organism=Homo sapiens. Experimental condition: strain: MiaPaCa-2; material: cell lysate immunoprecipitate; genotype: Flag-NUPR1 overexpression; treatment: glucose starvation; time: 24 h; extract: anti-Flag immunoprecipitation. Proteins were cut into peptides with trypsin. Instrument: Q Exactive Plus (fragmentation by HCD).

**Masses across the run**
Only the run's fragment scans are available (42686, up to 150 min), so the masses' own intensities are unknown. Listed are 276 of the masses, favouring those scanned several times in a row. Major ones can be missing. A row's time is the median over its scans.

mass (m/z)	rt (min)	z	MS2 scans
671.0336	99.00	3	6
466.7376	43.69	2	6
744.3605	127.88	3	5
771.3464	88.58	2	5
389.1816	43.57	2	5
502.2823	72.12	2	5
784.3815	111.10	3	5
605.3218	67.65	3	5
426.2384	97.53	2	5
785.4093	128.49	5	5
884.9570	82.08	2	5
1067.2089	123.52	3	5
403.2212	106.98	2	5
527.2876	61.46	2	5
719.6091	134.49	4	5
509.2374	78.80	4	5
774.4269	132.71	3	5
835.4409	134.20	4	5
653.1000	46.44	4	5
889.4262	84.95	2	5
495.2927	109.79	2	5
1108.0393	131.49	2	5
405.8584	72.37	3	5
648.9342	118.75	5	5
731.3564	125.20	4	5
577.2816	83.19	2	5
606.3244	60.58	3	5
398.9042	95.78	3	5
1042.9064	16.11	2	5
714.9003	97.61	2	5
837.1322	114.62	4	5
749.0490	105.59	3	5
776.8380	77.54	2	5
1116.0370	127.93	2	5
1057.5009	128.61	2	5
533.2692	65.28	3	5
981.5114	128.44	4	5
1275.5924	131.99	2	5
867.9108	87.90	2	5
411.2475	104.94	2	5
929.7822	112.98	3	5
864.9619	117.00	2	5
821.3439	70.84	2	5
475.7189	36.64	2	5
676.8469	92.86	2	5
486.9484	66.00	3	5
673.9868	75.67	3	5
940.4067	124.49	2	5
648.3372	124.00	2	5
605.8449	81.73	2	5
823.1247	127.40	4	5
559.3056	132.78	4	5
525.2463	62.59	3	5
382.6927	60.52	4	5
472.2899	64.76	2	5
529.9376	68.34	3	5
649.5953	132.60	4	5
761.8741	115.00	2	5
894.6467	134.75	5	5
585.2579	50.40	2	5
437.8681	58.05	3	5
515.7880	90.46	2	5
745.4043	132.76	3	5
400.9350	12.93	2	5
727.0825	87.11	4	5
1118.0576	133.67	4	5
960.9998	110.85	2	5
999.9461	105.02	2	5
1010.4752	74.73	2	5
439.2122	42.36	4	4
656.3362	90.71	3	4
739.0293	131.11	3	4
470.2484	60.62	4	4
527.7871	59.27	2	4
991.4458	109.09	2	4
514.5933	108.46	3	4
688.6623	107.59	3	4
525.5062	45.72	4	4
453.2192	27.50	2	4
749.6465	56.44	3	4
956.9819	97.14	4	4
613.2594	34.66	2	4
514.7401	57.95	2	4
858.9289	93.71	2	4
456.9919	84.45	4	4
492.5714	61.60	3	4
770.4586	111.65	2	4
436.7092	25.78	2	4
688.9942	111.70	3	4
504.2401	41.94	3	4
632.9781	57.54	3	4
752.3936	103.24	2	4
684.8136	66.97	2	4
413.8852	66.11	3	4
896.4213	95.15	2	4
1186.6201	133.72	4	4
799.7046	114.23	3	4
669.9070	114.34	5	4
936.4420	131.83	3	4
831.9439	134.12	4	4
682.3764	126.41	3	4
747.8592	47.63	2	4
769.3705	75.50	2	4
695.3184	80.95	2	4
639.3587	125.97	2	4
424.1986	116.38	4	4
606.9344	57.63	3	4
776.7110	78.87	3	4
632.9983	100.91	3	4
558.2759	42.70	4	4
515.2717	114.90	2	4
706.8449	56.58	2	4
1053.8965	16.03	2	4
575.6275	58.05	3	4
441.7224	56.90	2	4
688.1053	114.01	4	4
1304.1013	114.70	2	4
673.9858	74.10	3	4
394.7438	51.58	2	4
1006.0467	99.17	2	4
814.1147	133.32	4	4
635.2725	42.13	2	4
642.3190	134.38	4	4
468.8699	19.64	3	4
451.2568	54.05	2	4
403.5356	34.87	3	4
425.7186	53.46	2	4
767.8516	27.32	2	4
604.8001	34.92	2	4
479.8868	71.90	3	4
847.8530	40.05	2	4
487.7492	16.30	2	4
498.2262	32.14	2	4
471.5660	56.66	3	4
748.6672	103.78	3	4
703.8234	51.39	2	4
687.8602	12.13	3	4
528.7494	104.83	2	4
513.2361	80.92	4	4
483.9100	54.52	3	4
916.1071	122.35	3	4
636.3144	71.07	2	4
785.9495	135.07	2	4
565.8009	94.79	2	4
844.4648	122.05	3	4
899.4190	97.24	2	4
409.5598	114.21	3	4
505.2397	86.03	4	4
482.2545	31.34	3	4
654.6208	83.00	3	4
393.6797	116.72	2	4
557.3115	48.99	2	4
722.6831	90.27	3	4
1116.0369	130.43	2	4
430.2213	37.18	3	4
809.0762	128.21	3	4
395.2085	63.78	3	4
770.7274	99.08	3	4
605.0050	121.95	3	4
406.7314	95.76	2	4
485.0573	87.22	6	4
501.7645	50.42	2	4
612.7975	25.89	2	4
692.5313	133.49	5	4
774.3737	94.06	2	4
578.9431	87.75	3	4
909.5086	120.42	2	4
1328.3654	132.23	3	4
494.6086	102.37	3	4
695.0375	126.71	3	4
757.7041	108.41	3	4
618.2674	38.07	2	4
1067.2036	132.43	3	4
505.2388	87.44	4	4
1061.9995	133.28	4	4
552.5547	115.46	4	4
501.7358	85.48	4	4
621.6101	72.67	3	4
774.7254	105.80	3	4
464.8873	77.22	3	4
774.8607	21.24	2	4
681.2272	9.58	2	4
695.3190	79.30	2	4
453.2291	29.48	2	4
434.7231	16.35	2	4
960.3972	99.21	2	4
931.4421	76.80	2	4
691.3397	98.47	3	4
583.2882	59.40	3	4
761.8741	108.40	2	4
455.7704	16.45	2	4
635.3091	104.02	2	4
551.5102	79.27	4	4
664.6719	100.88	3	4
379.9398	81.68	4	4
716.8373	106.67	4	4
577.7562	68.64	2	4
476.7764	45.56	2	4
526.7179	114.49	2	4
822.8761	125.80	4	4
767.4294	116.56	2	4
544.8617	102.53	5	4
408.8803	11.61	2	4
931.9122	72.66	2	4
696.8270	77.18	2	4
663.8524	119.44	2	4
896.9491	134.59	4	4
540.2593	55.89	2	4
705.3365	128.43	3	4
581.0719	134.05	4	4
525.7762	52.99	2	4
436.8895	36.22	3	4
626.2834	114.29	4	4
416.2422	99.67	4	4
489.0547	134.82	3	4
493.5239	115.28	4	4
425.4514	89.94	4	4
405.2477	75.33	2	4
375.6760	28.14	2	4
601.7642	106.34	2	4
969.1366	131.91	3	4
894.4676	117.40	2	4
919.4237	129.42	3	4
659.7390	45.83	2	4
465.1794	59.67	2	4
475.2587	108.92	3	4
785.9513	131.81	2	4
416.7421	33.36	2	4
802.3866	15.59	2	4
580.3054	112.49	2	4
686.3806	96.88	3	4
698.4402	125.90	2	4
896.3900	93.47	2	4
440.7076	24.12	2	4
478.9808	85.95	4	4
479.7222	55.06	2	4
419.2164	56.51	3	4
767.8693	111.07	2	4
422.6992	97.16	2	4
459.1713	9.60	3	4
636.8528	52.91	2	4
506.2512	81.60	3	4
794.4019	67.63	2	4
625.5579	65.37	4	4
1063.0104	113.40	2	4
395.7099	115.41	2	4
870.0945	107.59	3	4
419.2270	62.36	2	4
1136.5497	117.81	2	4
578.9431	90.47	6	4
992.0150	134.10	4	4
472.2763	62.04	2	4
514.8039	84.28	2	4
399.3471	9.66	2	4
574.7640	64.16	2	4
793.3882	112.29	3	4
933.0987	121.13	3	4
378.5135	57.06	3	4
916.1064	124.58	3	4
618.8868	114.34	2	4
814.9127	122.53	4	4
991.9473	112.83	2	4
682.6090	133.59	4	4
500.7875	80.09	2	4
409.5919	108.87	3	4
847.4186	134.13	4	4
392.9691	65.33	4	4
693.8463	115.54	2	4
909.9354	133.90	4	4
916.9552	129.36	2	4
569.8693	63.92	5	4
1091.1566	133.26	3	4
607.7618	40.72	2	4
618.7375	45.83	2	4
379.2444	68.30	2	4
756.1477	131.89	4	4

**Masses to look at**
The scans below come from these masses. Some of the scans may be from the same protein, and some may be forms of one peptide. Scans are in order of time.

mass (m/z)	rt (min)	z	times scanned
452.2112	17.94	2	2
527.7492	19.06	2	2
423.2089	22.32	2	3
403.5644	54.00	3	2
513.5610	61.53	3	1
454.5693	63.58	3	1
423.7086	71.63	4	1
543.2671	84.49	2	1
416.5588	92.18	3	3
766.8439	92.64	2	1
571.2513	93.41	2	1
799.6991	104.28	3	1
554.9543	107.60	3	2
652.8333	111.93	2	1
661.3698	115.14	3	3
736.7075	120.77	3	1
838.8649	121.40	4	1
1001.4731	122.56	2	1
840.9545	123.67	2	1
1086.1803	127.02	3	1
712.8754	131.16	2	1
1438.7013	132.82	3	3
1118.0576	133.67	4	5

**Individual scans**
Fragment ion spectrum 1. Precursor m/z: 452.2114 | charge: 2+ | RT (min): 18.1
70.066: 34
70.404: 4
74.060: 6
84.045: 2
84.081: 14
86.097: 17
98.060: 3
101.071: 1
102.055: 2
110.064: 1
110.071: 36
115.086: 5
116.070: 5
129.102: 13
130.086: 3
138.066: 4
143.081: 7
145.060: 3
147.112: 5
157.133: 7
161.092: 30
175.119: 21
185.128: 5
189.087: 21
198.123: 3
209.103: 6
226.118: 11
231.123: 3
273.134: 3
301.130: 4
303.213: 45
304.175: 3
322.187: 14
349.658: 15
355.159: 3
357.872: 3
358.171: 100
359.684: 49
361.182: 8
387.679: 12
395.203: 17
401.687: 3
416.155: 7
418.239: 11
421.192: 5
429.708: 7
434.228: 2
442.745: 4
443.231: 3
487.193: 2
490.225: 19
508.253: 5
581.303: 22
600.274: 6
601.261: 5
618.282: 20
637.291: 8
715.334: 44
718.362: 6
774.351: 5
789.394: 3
Proposed sequence: TSPQEGER
Reliability: 99%
From: DNA-dependent protein kinase catalytic subunit (PRKDC, P78527)
Fragment matches:
y(1): 175.119
y(3): 361.182
y(4): 490.225
y(5): 618.282
y(6): 715.334
y(6)^2: 358.171
y(7)^2: 401.687
b(2): 189.087
y(5)-NH3: 601.261
y(5)-NH3^2: 301.130
y(6)-NH3^2: 349.658
a(1): 74.060
a(2): 161.092
int. PQ-CO: 198.123
int. PQ: 226.118
int. PQE: 355.159
immonium P: 70.066
immonium E-H2O: 84.045
immonium Q: 101.071
immonium E: 102.055
Likely also present: KHEGFER, 2+, precursor 451.73. Ions: b(3) 395.203, y(4) 508.253, y(5) 637.291, y(6) 774.351

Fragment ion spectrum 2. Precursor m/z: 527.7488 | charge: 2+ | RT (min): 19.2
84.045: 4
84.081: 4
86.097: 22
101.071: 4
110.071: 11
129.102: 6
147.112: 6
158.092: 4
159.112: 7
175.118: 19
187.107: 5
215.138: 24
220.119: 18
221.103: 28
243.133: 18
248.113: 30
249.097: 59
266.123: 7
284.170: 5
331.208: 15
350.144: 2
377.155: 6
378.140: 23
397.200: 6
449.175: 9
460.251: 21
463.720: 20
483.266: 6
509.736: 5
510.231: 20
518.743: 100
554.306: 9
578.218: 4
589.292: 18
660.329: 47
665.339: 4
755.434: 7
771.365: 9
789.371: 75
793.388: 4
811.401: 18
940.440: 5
Proposed sequence: QHEAEEGVR
Reliability: 99%
From: Plectin (PLEC, Q15149)
Fragment matches:
y(1): 175.118
y(3): 331.208
y(4): 460.251
y(5): 589.292
y(6): 660.329
y(7): 789.371
y(8)^2: 463.720
b(2): 266.123
y(1)-NH3: 158.092
y(7)-H2O: 771.365
b(2)-H2O: 248.113
b(2)-NH3: 249.097
b(3)-H2O: 377.155
b(3)-NH3: 378.140
b(4)-NH3: 449.175
b(5)-NH3: 578.218
a(1): 101.071
precursor-H2O^2: 518.743
immonium E-H2O: 84.045
immonium H: 110.071

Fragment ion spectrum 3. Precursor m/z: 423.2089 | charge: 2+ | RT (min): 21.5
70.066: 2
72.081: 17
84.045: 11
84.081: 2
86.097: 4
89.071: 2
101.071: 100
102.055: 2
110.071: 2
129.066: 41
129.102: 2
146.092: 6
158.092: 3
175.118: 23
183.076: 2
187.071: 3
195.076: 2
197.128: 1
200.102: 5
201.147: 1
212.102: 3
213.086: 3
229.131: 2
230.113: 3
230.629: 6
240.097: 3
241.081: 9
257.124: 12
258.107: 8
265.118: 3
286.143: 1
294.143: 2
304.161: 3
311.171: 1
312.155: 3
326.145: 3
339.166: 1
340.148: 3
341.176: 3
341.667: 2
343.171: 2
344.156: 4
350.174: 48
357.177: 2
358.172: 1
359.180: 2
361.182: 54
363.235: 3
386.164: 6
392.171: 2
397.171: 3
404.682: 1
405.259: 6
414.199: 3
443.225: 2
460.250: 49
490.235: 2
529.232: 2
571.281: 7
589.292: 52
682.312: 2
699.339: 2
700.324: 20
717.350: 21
Proposed sequence: GAQEVGER
Reliability: 99%
From: Plectin (PLEC, Q15149)
Fragment matches:
y(1): 175.118
y(2): 304.161
y(3): 361.182
y(4): 460.250
y(4)^2: 230.629
y(5): 589.292
y(6): 717.350
y(6)^2: 359.180
b(2): 129.066
b(3): 257.124
b(4): 386.164
y(1)-NH3: 158.092
y(3)-H2O: 343.171
y(3)-NH3: 344.156
y(4)-NH3: 443.225
y(5)-H2O: 571.281
y(5)-H2O^2: 286.143
y(6)-H2O: 699.339
y(6)-NH3: 700.324
y(6)-H2O^2: 350.174
b(3)-NH3: 240.097
a(2): 101.071
a(3): 229.131
a(4): 358.172
precursor-H2O^2: 414.199
int. GE: 187.071
int. AQ: 200.102
int. QE-CO: 230.113
int. QE: 258.107
int. QEV-H2O: 339.166
int. QEV: 357.177
immonium V: 72.081
immonium E-H2O: 84.045
immonium E: 102.055

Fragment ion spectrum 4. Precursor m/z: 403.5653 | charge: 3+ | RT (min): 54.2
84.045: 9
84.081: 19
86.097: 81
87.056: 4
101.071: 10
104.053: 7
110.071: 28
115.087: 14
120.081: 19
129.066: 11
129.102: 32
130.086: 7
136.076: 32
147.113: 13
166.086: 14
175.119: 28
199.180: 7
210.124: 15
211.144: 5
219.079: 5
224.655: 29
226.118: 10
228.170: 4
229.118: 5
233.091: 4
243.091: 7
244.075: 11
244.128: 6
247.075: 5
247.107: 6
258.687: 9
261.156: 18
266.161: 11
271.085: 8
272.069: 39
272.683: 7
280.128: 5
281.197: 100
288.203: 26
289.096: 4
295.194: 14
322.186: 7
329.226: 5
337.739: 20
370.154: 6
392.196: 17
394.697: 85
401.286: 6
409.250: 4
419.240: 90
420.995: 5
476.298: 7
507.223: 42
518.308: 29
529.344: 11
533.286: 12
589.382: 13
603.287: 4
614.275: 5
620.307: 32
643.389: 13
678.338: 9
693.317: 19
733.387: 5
Proposed sequence: HKPLLIDMNK
Reliability: 99%
From: Plectin (PLEC, Q15149)
Fragment matches:
y(1): 147.113
y(2): 261.156
y(3): 392.196
y(4): 507.223
y(5): 620.307
y(6): 733.387
b(2): 266.161
b(4): 476.298
b(5): 589.382
b(5)^2: 295.194
b(7)^2: 409.250
y(1)-H2O: 129.102
y(1)-NH3: 130.086
y(2)-NH3: 244.128
immonium K-NH3: 84.081
immonium L/I: 86.097
immonium N: 87.056
immonium M: 104.053
immonium H: 110.071

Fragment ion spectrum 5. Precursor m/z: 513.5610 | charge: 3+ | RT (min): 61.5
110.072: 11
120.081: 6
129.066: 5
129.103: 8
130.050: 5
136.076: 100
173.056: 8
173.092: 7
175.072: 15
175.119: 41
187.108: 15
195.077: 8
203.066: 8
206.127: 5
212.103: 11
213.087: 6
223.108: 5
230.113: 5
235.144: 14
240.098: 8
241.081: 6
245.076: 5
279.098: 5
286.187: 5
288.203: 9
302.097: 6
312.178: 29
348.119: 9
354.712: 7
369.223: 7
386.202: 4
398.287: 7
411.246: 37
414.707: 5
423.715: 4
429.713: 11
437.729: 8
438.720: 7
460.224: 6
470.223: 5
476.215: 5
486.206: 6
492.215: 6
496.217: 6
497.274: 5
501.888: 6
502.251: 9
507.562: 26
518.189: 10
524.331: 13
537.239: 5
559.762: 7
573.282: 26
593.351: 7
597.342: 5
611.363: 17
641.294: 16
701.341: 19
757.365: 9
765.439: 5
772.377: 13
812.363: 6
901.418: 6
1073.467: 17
Proposed sequence: QEYDEAGPSIVHR + a potassium ion in place of a proton (+37.956 Da) (site open)
Reliability: 90%
From: Actin, alpha cardiac muscle 1 (ACTC1, P68032) (or a close relative)
Fragment matches:
y(1): 175.119
y(2): 312.178
y(3): 411.246
y(3)^2: 206.127
y(4): 524.331
y(5): 611.363
y(6)^2: 354.712
y(7): 765.439
y(5)-H2O: 593.351
b(2)-H2O: 240.098
b(2)-NH3: 241.081
a(2): 230.113
precursor-H2O^3: 507.562
int. AG: 129.066
immonium H: 110.072
immonium Y: 136.076

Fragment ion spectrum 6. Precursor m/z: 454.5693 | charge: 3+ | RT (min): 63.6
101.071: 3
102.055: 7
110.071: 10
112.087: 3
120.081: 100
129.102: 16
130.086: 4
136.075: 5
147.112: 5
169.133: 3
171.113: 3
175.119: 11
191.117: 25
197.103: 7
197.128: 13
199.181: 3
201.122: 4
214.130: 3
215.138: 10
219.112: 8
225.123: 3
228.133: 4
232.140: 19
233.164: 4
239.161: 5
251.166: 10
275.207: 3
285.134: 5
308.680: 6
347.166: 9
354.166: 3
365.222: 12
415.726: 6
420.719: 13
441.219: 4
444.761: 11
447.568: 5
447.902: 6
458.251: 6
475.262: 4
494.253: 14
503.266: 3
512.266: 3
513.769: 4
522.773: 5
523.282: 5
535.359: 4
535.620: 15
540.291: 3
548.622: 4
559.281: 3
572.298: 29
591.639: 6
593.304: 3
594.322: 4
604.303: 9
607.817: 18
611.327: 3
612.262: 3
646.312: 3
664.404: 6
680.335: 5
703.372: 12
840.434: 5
Proposed sequence: FAGVFHVEKN[+0.9840]GR
Reliability: 99%
From: CD44 antigen (CD44, P16070)
Fragment matches:
y(1): 175.119
y(2): 232.140
y(3): 347.166
y(4): 475.262
y(5): 604.303
y(6): 703.372
y(7): 840.434
y(7)^2: 420.719
y(8)^2: 494.253
y(10)^2: 572.298
y(11)^2: 607.817
b(2): 219.112
y(2)-H2O: 214.130
a(2): 191.117
int. AGV: 228.133
int. FH: 285.134
immonium E: 102.055
immonium H: 110.071
immonium R-NH3: 112.087
immonium F: 120.081

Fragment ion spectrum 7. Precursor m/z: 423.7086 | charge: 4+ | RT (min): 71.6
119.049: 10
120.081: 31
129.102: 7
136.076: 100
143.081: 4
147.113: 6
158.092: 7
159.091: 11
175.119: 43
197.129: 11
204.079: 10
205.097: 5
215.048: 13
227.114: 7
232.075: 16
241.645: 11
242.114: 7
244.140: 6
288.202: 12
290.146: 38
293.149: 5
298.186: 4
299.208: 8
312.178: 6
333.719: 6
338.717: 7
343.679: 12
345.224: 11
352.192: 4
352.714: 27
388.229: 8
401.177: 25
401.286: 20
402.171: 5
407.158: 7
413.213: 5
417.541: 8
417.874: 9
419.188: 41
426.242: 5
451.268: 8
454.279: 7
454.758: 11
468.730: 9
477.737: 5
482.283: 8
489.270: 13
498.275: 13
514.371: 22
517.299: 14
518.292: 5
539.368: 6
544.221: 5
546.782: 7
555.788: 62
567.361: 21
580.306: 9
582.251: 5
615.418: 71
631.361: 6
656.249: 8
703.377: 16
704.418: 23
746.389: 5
Proposed sequence: SRPIIHFGSDYEDR
Reliability: 99%
From: Major prion protein (PRNP, P04156)
Fragment matches:
y(1): 175.119
y(2): 290.146
y(3): 419.188
y(4): 582.251
b(2): 244.140
b(4): 454.279
b(5): 567.361
b(6): 704.418
b(6)^2: 352.714
b(8)^2: 454.758
b(9)^2: 498.275
b(10)^2: 555.788
y(1)-NH3: 158.092
y(3)-H2O: 401.177
b(2)-NH3: 227.114
b(9)-H2O^2: 489.270
b(10)-H2O^2: 546.782
a(5): 539.368
int. FG: 205.097
int. FGSD: 407.158
immonium F: 120.081
immonium Y: 136.076

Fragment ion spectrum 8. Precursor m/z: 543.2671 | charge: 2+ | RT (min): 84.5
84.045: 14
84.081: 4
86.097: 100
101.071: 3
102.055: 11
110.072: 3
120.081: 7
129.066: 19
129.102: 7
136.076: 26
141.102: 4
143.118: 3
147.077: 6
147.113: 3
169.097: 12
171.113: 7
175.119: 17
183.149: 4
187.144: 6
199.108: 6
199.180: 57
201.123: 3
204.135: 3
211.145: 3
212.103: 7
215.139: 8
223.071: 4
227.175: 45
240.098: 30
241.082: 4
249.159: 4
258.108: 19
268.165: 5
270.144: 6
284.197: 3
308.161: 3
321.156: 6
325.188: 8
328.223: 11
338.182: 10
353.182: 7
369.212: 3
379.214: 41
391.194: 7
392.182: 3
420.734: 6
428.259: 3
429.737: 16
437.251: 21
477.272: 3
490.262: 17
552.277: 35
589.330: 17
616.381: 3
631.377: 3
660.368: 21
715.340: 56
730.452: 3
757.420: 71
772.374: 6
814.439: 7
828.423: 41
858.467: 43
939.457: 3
Proposed sequence: EQIYDVYR
Reliability: 99%
From: Eukaryotic initiation factor 4A-III (EIF4A3, P38919)
Fragment matches:
y(1): 175.119
y(2): 338.182
y(3): 437.251
y(4): 552.277
y(5): 715.340
y(6): 828.423
b(2): 258.108
y(2)-NH3: 321.156
y(7)-NH3: 939.457
b(2)-H2O: 240.098
b(2)-NH3: 241.082
b(3)-H2O: 353.182
a(1): 102.055
int. IYD: 392.182
immonium E-H2O: 84.045
immonium L/I: 86.097
immonium Q: 101.071
immonium Y: 136.076

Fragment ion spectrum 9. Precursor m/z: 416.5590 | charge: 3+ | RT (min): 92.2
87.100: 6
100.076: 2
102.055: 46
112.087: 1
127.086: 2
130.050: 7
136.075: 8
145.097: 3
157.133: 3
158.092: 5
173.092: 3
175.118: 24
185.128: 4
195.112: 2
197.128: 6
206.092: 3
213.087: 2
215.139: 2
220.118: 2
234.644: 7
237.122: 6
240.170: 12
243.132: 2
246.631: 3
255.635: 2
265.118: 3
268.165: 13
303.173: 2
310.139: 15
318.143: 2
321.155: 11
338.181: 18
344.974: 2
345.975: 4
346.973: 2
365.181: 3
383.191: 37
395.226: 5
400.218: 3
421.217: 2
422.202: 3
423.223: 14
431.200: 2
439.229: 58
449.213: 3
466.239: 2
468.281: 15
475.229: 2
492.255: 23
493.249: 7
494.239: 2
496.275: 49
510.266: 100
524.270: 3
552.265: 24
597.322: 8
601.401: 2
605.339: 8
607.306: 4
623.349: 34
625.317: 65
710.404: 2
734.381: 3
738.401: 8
Proposed sequence: DVPLAELTFSR
Reliability: 65%
From: Intermembrane lipid transfer protein VPS13D (VPS13D, Q5THJ4), if the peptide is right
Fragment matches:
y(1): 175.118
y(4): 510.266
y(4)^2: 255.635
y(5): 623.349
b(5): 496.275
b(6): 625.317
b(7): 738.401
y(1)-NH3: 158.092
y(4)-H2O: 492.255
y(4)-H2O^2: 246.631
y(5)-H2O: 605.339
y(5)-H2O^2: 303.173
y(6)-H2O: 734.381
b(6)-H2O: 607.306
a(5): 468.281
a(6): 597.322
a(7): 710.404
int. LA-CO: 157.133
int. LA: 185.128
int. VP: 197.128
int. LT: 215.139
int. EL: 243.132
immonium E: 102.055
immonium R-NH3: 112.087

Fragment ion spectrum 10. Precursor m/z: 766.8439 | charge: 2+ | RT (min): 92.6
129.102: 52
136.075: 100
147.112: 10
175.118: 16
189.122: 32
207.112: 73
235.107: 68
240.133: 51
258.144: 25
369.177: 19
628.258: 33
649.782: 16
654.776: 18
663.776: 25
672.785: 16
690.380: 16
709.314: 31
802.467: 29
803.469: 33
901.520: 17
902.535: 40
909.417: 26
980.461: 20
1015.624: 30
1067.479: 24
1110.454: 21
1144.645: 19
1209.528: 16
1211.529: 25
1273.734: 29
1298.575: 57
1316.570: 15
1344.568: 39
Proposed sequence: YASGSSASLGGPESAVA + a sodium ion in place of a proton (+21.982 Da) (site open)
Reliability: 40%
From: Plectin (PLEC, Q15149), if the peptide is right
Fragment matches:
y(2): 189.122
y(8): 709.314
y(10): 909.417
y(11): 980.461
y(12): 1067.479
y(14): 1211.529
y(15): 1298.575
b(2): 235.107
b(15): 1344.568
a(2): 207.112
a(15): 1316.570
int. SLG-H2O: 240.133
int. SLG: 258.144
immonium Y: 136.075

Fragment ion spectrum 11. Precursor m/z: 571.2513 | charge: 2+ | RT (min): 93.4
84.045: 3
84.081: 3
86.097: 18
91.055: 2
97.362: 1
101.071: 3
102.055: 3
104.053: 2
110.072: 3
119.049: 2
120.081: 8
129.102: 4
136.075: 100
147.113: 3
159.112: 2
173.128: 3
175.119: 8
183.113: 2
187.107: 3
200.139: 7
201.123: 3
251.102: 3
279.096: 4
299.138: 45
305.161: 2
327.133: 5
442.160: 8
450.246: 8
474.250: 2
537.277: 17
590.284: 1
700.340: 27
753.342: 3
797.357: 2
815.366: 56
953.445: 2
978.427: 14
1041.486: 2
Proposed sequence: YYDYSGAFR
Reliability: 99%
From: Melanotransferrin (MELTF, P08582)
Fragment matches:
y(1): 175.119
y(4): 450.246
y(5): 537.277
y(6): 700.340
y(7): 815.366
y(8): 978.427
b(2): 327.133
b(3): 442.160
y(2)-NH3: 305.161
y(7)-H2O: 797.357
a(2): 299.138
int. YS: 251.102
int. YD: 279.096
immonium F: 120.081
immonium Y: 136.075

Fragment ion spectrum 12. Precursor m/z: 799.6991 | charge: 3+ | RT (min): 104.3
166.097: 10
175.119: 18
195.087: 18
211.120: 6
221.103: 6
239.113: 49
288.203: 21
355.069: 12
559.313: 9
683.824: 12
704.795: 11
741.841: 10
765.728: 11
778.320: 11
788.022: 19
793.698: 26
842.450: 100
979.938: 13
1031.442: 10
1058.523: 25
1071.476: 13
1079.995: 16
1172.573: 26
Proposed sequence: HTTVFDNTN[+0.9840]GHNSEPWAAELR
Reliability: 85%
From: Melanotransferrin (MELTF, P08582)
Fragment matches:
y(1): 175.119
y(2): 288.203
y(5): 559.313
y(7): 842.450
y(9): 1058.523
y(10): 1172.573
y(12)^2: 683.824
y(17)^2: 979.938
y(19)^2: 1079.995
b(2): 239.113
b(9): 1031.442
b(14)^2: 778.320
y(19)-NH3^2: 1071.476
b(2)-H2O: 221.103
b(13)-H2O^2: 704.795
a(2): 211.120
precursor-H2O^3: 793.698
int. GH: 195.087

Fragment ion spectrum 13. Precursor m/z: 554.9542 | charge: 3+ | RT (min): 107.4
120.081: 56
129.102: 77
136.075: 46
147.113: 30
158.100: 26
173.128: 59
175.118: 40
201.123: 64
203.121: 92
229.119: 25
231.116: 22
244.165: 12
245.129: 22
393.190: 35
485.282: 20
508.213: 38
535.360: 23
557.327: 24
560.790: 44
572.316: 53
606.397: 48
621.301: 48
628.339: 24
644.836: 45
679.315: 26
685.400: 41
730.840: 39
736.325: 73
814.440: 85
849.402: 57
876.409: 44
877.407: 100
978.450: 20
Proposed sequence: RTVQSLEIDLDSMR
Reliability: 99%
From: Keratin, type I cytoskeletal 18 (KRT18, P05783) (or a close relative)
Fragment matches:
y(1): 175.118
y(3): 393.190
y(4): 508.213
y(5): 621.301
y(6): 736.325
y(7): 849.402
y(8): 978.450
b(4): 485.282
b(5): 572.316
b(6): 685.400
b(7): 814.440

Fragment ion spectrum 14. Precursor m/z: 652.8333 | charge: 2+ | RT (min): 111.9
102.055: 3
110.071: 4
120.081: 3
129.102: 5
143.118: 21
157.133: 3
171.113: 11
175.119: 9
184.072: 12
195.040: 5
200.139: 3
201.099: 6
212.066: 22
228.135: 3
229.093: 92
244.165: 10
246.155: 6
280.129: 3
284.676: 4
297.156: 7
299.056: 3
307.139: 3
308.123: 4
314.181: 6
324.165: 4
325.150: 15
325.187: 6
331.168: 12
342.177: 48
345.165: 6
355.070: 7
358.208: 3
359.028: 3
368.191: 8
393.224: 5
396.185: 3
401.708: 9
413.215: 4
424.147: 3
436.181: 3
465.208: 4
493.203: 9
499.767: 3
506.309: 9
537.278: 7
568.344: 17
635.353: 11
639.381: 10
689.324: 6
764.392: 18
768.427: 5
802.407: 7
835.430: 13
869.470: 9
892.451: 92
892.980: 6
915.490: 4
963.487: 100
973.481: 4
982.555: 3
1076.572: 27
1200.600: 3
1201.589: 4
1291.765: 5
Proposed sequence: NNLAGAEELFAR
Reliability: 99%
From: Clathrin heavy chain 1 (CLTC, Q00610)
Fragment matches:
y(1): 175.119
y(2): 246.155
y(3): 393.224
y(4): 506.309
y(5): 635.353
y(6): 764.392
y(7): 835.430
y(8): 892.451
y(9): 963.487
y(10): 1076.572
b(2): 229.093
b(3): 342.177
b(4): 413.215
b(2)-NH3: 212.066
b(3)-H2O: 324.165
b(3)-NH3: 325.150
b(4)-NH3: 396.185
a(2): 201.099
a(3): 314.181
int. NL-CO: 200.139
int. NL: 228.135
immonium E: 102.055
immonium F: 120.081
Likely also present: VAPEEHPVLLTEAPLNPK, 3+, precursor 652.03. Ions: b(2) 171.113, y(2) 244.165, y(3) 358.208, y(5) 568.344, y(6) 639.381, y(7) 768.427, y(8) 869.470, y(9) 982.555, y(12) 1291.765

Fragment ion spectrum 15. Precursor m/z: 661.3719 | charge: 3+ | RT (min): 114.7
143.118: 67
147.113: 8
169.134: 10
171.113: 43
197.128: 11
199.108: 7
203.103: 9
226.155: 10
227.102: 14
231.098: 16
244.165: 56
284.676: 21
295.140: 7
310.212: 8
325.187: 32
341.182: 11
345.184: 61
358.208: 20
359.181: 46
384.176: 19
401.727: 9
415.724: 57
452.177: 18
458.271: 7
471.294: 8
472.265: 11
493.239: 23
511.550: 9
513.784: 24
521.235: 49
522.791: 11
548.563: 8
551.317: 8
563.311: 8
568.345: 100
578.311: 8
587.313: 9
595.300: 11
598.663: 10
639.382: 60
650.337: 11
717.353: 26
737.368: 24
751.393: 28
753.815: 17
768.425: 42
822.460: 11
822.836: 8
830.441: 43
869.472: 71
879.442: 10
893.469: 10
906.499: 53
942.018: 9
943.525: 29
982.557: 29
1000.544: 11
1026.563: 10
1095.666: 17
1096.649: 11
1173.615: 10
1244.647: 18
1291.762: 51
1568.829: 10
Proposed sequence: VAPEE[+14.0157]HPILLTEAPLNPK
Reliability: 45%
Lower-ranked matches: VAPE[+14.0157]EHPILLTEAPLNPK - 40%
The site of the modification is ambiguous.
From: POTE ankyrin domain family member E (POTEE, Q6S8J3) (or a close relative)
Fragment matches (best match):
y(1): 147.113
y(2): 244.165
y(3): 358.208
y(4): 471.294
y(5): 568.345
y(5)^2: 284.676
y(6): 639.382
y(7): 768.425
y(8): 869.472
y(9): 982.557
y(16)^2: 906.499
y(17)^2: 942.018
b(2): 171.113
b(9): 1000.544
y(2)-H2O: 226.155
y(3)-NH3: 341.182
y(5)-NH3: 551.317
y(7)-NH3: 751.393
a(2): 143.118
int. PE-CO: 199.108
int. TE-CO: 203.103
int. PE: 227.102
int. TE: 231.098
int. PLN: 325.187
int. PEE[+14.0157]HPI: 717.353

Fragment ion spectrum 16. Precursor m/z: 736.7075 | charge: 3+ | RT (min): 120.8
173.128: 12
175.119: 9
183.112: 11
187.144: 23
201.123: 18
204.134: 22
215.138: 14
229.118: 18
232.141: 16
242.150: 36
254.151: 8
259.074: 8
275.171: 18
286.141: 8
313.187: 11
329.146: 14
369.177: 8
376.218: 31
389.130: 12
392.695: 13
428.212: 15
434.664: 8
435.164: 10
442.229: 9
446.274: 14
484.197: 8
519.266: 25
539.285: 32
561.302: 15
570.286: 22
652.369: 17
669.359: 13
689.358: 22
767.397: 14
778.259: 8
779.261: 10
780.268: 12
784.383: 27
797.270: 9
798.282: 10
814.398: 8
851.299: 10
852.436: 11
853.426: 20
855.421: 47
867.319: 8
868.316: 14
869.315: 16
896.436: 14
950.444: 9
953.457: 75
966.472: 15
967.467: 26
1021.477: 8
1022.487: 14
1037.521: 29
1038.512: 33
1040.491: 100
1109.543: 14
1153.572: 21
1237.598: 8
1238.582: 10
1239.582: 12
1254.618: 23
Proposed sequence: IQAEQVDAVTLSGEDIYTAGK
Reliability: 99%
From: Melanotransferrin (MELTF, P08582)
Fragment matches:
y(2): 204.134
y(3): 275.171
y(4): 376.218
y(5): 539.285
y(6): 652.369
y(7): 767.397
y(8): 896.436
y(9): 953.457
y(10): 1040.491
y(11): 1153.572
y(12): 1254.618
b(2): 242.150
b(3): 313.187
b(4): 442.229
b(5): 570.286
b(6): 669.359
b(7): 784.383
b(8): 855.421
y(10)-H2O: 1022.487
y(12)-NH3: 1237.598
b(10)-H2O: 1037.521
b(10)-NH3: 1038.512
int. VT-CO: 173.128
int. VT-H2O: 183.112
int. TL-CO: 187.144
int. VT: 201.123
int. TL: 215.138
int. DI: 229.118
int. VDA: 286.141
int. QAE: 329.146
int. SGED: 389.130
int. AEQV: 428.212

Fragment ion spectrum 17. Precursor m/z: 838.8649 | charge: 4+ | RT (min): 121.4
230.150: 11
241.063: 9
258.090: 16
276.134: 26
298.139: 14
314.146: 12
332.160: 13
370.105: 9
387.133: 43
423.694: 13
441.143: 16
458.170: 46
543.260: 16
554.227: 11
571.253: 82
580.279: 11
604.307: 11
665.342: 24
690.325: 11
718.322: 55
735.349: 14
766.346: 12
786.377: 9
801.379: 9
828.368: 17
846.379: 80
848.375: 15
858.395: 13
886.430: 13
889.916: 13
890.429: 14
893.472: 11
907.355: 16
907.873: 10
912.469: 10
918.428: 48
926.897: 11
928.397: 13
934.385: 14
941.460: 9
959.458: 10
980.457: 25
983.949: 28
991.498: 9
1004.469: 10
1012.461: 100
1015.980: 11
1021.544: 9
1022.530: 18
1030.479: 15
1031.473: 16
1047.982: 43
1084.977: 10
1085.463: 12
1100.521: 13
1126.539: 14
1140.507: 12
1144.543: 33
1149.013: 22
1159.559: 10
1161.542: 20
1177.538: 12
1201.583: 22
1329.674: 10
Proposed sequence: no confident match

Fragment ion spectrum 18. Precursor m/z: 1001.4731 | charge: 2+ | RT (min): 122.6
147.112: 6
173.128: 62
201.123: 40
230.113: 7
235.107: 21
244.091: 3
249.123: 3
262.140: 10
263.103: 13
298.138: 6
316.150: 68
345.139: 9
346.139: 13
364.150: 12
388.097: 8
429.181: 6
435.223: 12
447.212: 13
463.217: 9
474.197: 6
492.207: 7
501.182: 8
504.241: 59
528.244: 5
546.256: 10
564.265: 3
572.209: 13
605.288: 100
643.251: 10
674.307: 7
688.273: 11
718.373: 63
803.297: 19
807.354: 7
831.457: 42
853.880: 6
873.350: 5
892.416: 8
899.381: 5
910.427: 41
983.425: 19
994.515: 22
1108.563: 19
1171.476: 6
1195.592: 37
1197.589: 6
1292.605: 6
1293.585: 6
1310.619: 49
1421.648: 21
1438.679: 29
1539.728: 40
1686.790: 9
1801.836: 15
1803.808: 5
Proposed sequence: TVDFTQDSNYLLTGGQDK
Reliability: 99%
From: Serine-threonine kinase receptor-associated protein (STRAP, Q9Y3F4)
Fragment matches:
y(1): 147.112
y(2): 262.140
y(5): 504.241
y(6): 605.288
y(7): 718.373
y(8): 831.457
y(9): 994.515
y(10): 1108.563
y(11): 1195.592
y(12): 1310.619
y(13): 1438.679
y(14): 1539.728
y(15): 1686.790
y(16): 1801.836
b(2): 201.123
b(3): 316.150
b(4): 463.217
b(5): 564.265
b(7): 807.354
b(10): 1171.476
y(12)-H2O: 1292.605
y(12)-NH3: 1293.585
y(13)-NH3: 1421.648
y(16)-H2O^2: 892.416
b(3)-H2O: 298.138
b(5)-H2O: 546.256
b(6)-H2O: 674.307
a(2): 173.128
a(4): 435.223
int. TQ: 230.113
int. DF-CO: 235.107
int. QD: 244.091
int. FT: 249.123
int. DF: 263.103
int. TQD: 345.139
int. DFT-H2O: 346.139
int. DFT: 364.150
int. DFTQ: 492.207

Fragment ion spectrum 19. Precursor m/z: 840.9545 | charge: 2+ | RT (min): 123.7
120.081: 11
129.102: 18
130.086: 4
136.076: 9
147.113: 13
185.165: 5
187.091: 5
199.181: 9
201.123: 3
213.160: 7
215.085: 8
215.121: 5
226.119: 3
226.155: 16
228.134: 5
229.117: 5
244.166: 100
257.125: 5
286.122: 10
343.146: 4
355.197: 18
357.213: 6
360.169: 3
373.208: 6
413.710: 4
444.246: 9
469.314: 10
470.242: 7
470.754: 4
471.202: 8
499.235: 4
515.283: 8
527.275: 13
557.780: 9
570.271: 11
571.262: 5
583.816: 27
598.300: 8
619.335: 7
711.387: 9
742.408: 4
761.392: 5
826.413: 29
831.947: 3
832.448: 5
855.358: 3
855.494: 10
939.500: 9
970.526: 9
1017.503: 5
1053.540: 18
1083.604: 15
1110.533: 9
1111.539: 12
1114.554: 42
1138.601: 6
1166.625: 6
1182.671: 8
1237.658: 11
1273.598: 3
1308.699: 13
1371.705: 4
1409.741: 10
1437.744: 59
Proposed sequence: MIAS[-18.0106]QVVDINLAAEPK
Reliability: 75%
From: Heterogeneous nuclear ribonucleoprotein C-like 1 (HNRNPCL1, O60812) (or a close relative), if the peptide is right
Fragment matches:
y(1): 147.113
y(2): 244.166
y(3): 373.208
y(4): 444.246
y(5): 515.283
y(7): 742.408
y(8): 855.494
y(9): 970.526
b(7): 711.387
b(8): 826.413
b(9): 939.500
b(10): 1053.540
b(11): 1166.625
b(12): 1237.658
b(13): 1308.699
b(14): 1437.744
y(1)-H2O: 129.102
y(1)-NH3: 130.086
y(2)-H2O: 226.155
y(3)-H2O: 355.197
a(14): 1409.741
precursor-H2O^2: 831.947
precursor-NH3^2: 832.448
int. DI-CO: 201.123
int. QV: 228.134
int. DI: 229.117

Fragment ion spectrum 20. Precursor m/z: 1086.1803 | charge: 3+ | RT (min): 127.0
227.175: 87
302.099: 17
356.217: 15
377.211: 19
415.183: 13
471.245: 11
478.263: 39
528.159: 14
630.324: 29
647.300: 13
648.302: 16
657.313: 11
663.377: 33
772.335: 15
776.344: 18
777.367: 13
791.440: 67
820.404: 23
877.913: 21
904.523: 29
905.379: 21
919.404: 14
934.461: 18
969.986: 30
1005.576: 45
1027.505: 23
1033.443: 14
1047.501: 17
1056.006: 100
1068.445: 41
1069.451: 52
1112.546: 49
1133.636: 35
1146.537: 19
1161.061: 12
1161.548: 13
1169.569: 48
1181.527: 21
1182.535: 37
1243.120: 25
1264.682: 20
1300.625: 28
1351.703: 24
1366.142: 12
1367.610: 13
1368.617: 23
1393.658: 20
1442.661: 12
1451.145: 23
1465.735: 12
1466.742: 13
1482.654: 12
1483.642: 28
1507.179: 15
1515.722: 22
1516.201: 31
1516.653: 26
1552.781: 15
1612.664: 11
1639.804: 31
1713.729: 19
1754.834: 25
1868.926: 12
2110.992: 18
Proposed sequence: LLEDGEDFNLGDALDSSNSMQTIQK[+57.0215]TTTR
Reliability: 90%
From: Keratin, type I cytoskeletal 18 (KRT18, P05783) (or a close relative)
Fragment matches:
y(3): 377.211
y(4): 478.263
y(5): 663.377
y(6): 791.440
y(7): 904.523
y(8): 1005.576
y(9): 1133.636
y(10): 1264.682
y(11): 1351.703
y(12): 1465.735
y(13): 1552.781
y(14): 1639.804
y(14)^2: 820.404
y(15): 1754.834
y(15)^2: 877.913
y(16)^2: 934.461
y(17)^2: 969.986
y(18)^2: 1027.505
y(19): 2110.992
y(19)^2: 1056.006
y(20)^2: 1112.546
y(21)^2: 1169.569
y(22)^2: 1243.120
y(23)^2: 1300.625
y(25)^2: 1393.658
y(26)^2: 1451.145
b(2): 227.175
b(3): 356.217
b(4): 471.245
b(6): 657.313
b(7): 772.335
b(8): 919.404
b(9): 1033.443
b(10): 1146.537
y(19)-NH3^2: 1047.501
y(21)-NH3^2: 1161.061
y(26)-NH3^2: 1442.661
y(27)-NH3^2: 1507.179
b(27)-NH3^2: 1482.654
int. EDG: 302.099
int. LEDG: 415.183
y(12)+i: 1466.742

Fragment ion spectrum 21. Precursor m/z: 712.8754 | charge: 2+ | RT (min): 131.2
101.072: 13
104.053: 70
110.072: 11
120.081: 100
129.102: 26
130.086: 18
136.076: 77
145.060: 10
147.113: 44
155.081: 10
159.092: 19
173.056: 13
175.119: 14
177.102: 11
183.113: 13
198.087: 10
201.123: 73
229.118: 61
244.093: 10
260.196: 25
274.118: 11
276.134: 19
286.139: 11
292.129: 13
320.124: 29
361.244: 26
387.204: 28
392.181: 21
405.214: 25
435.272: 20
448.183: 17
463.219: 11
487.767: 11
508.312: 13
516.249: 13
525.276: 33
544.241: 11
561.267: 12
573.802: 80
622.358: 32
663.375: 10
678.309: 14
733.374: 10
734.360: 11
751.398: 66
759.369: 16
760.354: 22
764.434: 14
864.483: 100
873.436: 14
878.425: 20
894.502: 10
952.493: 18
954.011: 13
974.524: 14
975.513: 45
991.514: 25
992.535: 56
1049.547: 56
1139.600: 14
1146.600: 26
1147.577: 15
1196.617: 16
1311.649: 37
Proposed sequence: LN[+0.9840]GFQLENFTLK
Reliability: 99%
From: Insulin-like growth factor 2 mRNA-binding protein 3 (IGF2BP3, O00425)
Fragment matches:
y(1): 147.113
y(2): 260.196
y(3): 361.244
y(4): 508.312
y(5): 622.358
y(6): 751.398
y(7): 864.483
y(8): 992.535
y(9): 1139.600
y(10): 1196.617
y(11): 1311.649
b(2): 229.118
b(3): 286.139
b(5): 561.267
y(1)-H2O: 129.102
y(1)-NH3: 130.086
y(8)-H2O: 974.524
y(8)-NH3: 975.513
y(8)-H2O^2: 487.767
b(5)-NH3: 544.241
a(2): 201.123
int. N[+0.9840]G-CO: 145.060
int. N[+0.9840]G: 173.056
int. EN: 244.093
int. FQ: 276.134
int. N[+0.9840]GF: 320.124
int. N[+0.9840]GFQ: 448.183
immonium Q: 101.072
immonium F: 120.081

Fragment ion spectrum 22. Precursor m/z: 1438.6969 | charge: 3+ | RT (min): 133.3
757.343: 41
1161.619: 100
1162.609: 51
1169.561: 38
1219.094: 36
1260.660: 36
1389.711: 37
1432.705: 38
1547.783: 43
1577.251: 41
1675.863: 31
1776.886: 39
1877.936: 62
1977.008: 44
Proposed sequence: NREELDKYWSQ[+0.9840]QIEESTTVVTTQSAEVGAAETTLTELR
Reliability: 35%
Lower-ranked matches: NREELDKYWSQQ[+0.9840]IEESTTVVTTQSAEVGAAETTLTELR - 35%; NREELDKYWSQQIEESTTVVTTQSAEVGAAETTLTELR via the M+1 peak - 5%
From: Keratin, type I cytoskeletal 18 (KRT18, P05783) (or a close relative), if the peptide is right
Fragment matches (best match):
y(11): 1161.619
y(12): 1260.660
y(13): 1389.711
y(15): 1547.783
y(16): 1675.863
y(17): 1776.886
y(18): 1877.936
y(19): 1977.008
y(27)^2: 1432.705
b(6): 757.343
b(19)^2: 1169.561
b(20)^2: 1219.094
b(27)^2: 1577.251

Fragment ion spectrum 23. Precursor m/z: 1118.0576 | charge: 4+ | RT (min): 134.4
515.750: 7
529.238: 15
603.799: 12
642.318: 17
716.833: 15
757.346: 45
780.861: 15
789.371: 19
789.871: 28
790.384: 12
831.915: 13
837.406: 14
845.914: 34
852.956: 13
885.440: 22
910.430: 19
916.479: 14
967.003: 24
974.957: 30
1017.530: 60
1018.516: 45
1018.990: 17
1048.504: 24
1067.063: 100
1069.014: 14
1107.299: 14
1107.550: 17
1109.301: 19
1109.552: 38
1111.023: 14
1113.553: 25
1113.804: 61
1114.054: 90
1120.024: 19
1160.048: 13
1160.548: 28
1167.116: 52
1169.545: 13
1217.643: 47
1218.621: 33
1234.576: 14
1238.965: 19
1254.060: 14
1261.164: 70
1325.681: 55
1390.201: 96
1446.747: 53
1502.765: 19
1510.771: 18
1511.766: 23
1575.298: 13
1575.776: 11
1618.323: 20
Proposed sequence: no confident match

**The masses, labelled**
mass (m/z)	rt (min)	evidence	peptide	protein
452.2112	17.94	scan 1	TSPQEGER	PRKDC
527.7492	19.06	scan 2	QHEAEEGVR	PLEC
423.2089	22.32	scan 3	GAQEVGER	PLEC
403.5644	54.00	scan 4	HKPLLIDMNK	PLEC
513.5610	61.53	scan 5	QEYDEAGPSIVHR and a potassium ion in place of a proton (+37.956 Da), position not fixed by the fragments	ACTC1 (or a close relative)
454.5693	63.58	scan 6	FAGVFHVEKN[+0.9840]GR	CD44
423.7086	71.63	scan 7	SRPIIHFGSDYEDR	PRNP
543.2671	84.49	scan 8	EQIYDVYR	EIF4A3
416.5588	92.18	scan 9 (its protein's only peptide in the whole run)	DVPLAELTFSR (uncertain)	VPS13D, if the peptide is right (rests on one peptide)
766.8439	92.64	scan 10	YASGSSASLGGPESAVA and a sodium ion in place of a proton (+21.982 Da), position not fixed by the fragments (only a guess)	PLEC, if the peptide is right
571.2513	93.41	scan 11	YYDYSGAFR	MELTF
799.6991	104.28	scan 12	HTTVFDNTN[+0.9840]GHNSEPWAAELR	MELTF
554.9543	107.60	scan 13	RTVQSLEIDLDSMR	KRT18 (or a close relative)
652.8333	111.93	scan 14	NNLAGAEELFAR	CLTC
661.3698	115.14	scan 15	VAPEE[+14.0157]HPILLTEAPLNPK (site uncertain)	POTEE (or a close relative)
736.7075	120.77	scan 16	IQAEQVDAVTLSGEDIYTAGK	MELTF
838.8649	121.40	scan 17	unlabelled	-
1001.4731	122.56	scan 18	TVDFTQDSNYLLTGGQDK	STRAP
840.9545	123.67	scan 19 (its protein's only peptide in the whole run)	MIAS[-18.0106]QVVDINLAAEPK (uncertain)	HNRNPCL1 (or a close relative), if the peptide is right (rests on one peptide)
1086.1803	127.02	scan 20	LLEDGEDFNLGDALDSSNSMQTIQK[+57.0215]TTTR	KRT18 (or a close relative)
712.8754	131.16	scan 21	LN[+0.9840]GFQLENFTLK	IGF2BP3
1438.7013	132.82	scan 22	NREELDKYWSQ[+0.9840]QIEESTTVVTTQSAEVGAAETTLTELR (only a guess)	KRT18 (or a close relative), if the peptide is right
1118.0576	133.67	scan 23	unlabelled	-

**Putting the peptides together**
- Scans 2, 3 and 4: 3 peptides of Plectin (PLEC, Q15149). These scans cover residues 337-346, 1292-1299 and 2696-2704 of its 4684 residues. Scan 10 may belong here too.
- Scans 11, 12 and 16: 3 peptides of Melanotransferrin (MELTF, P08582). These scans cover residues 207-215, 410-430 and 575-595 of its 738 residues.
- Scans 13 and 20: 2 peptides of Keratin, type I cytoskeletal 18 (KRT18, P05783). These scans cover residues 301-314 and 383-411 of its 430 residues. Scan 22 may belong here too.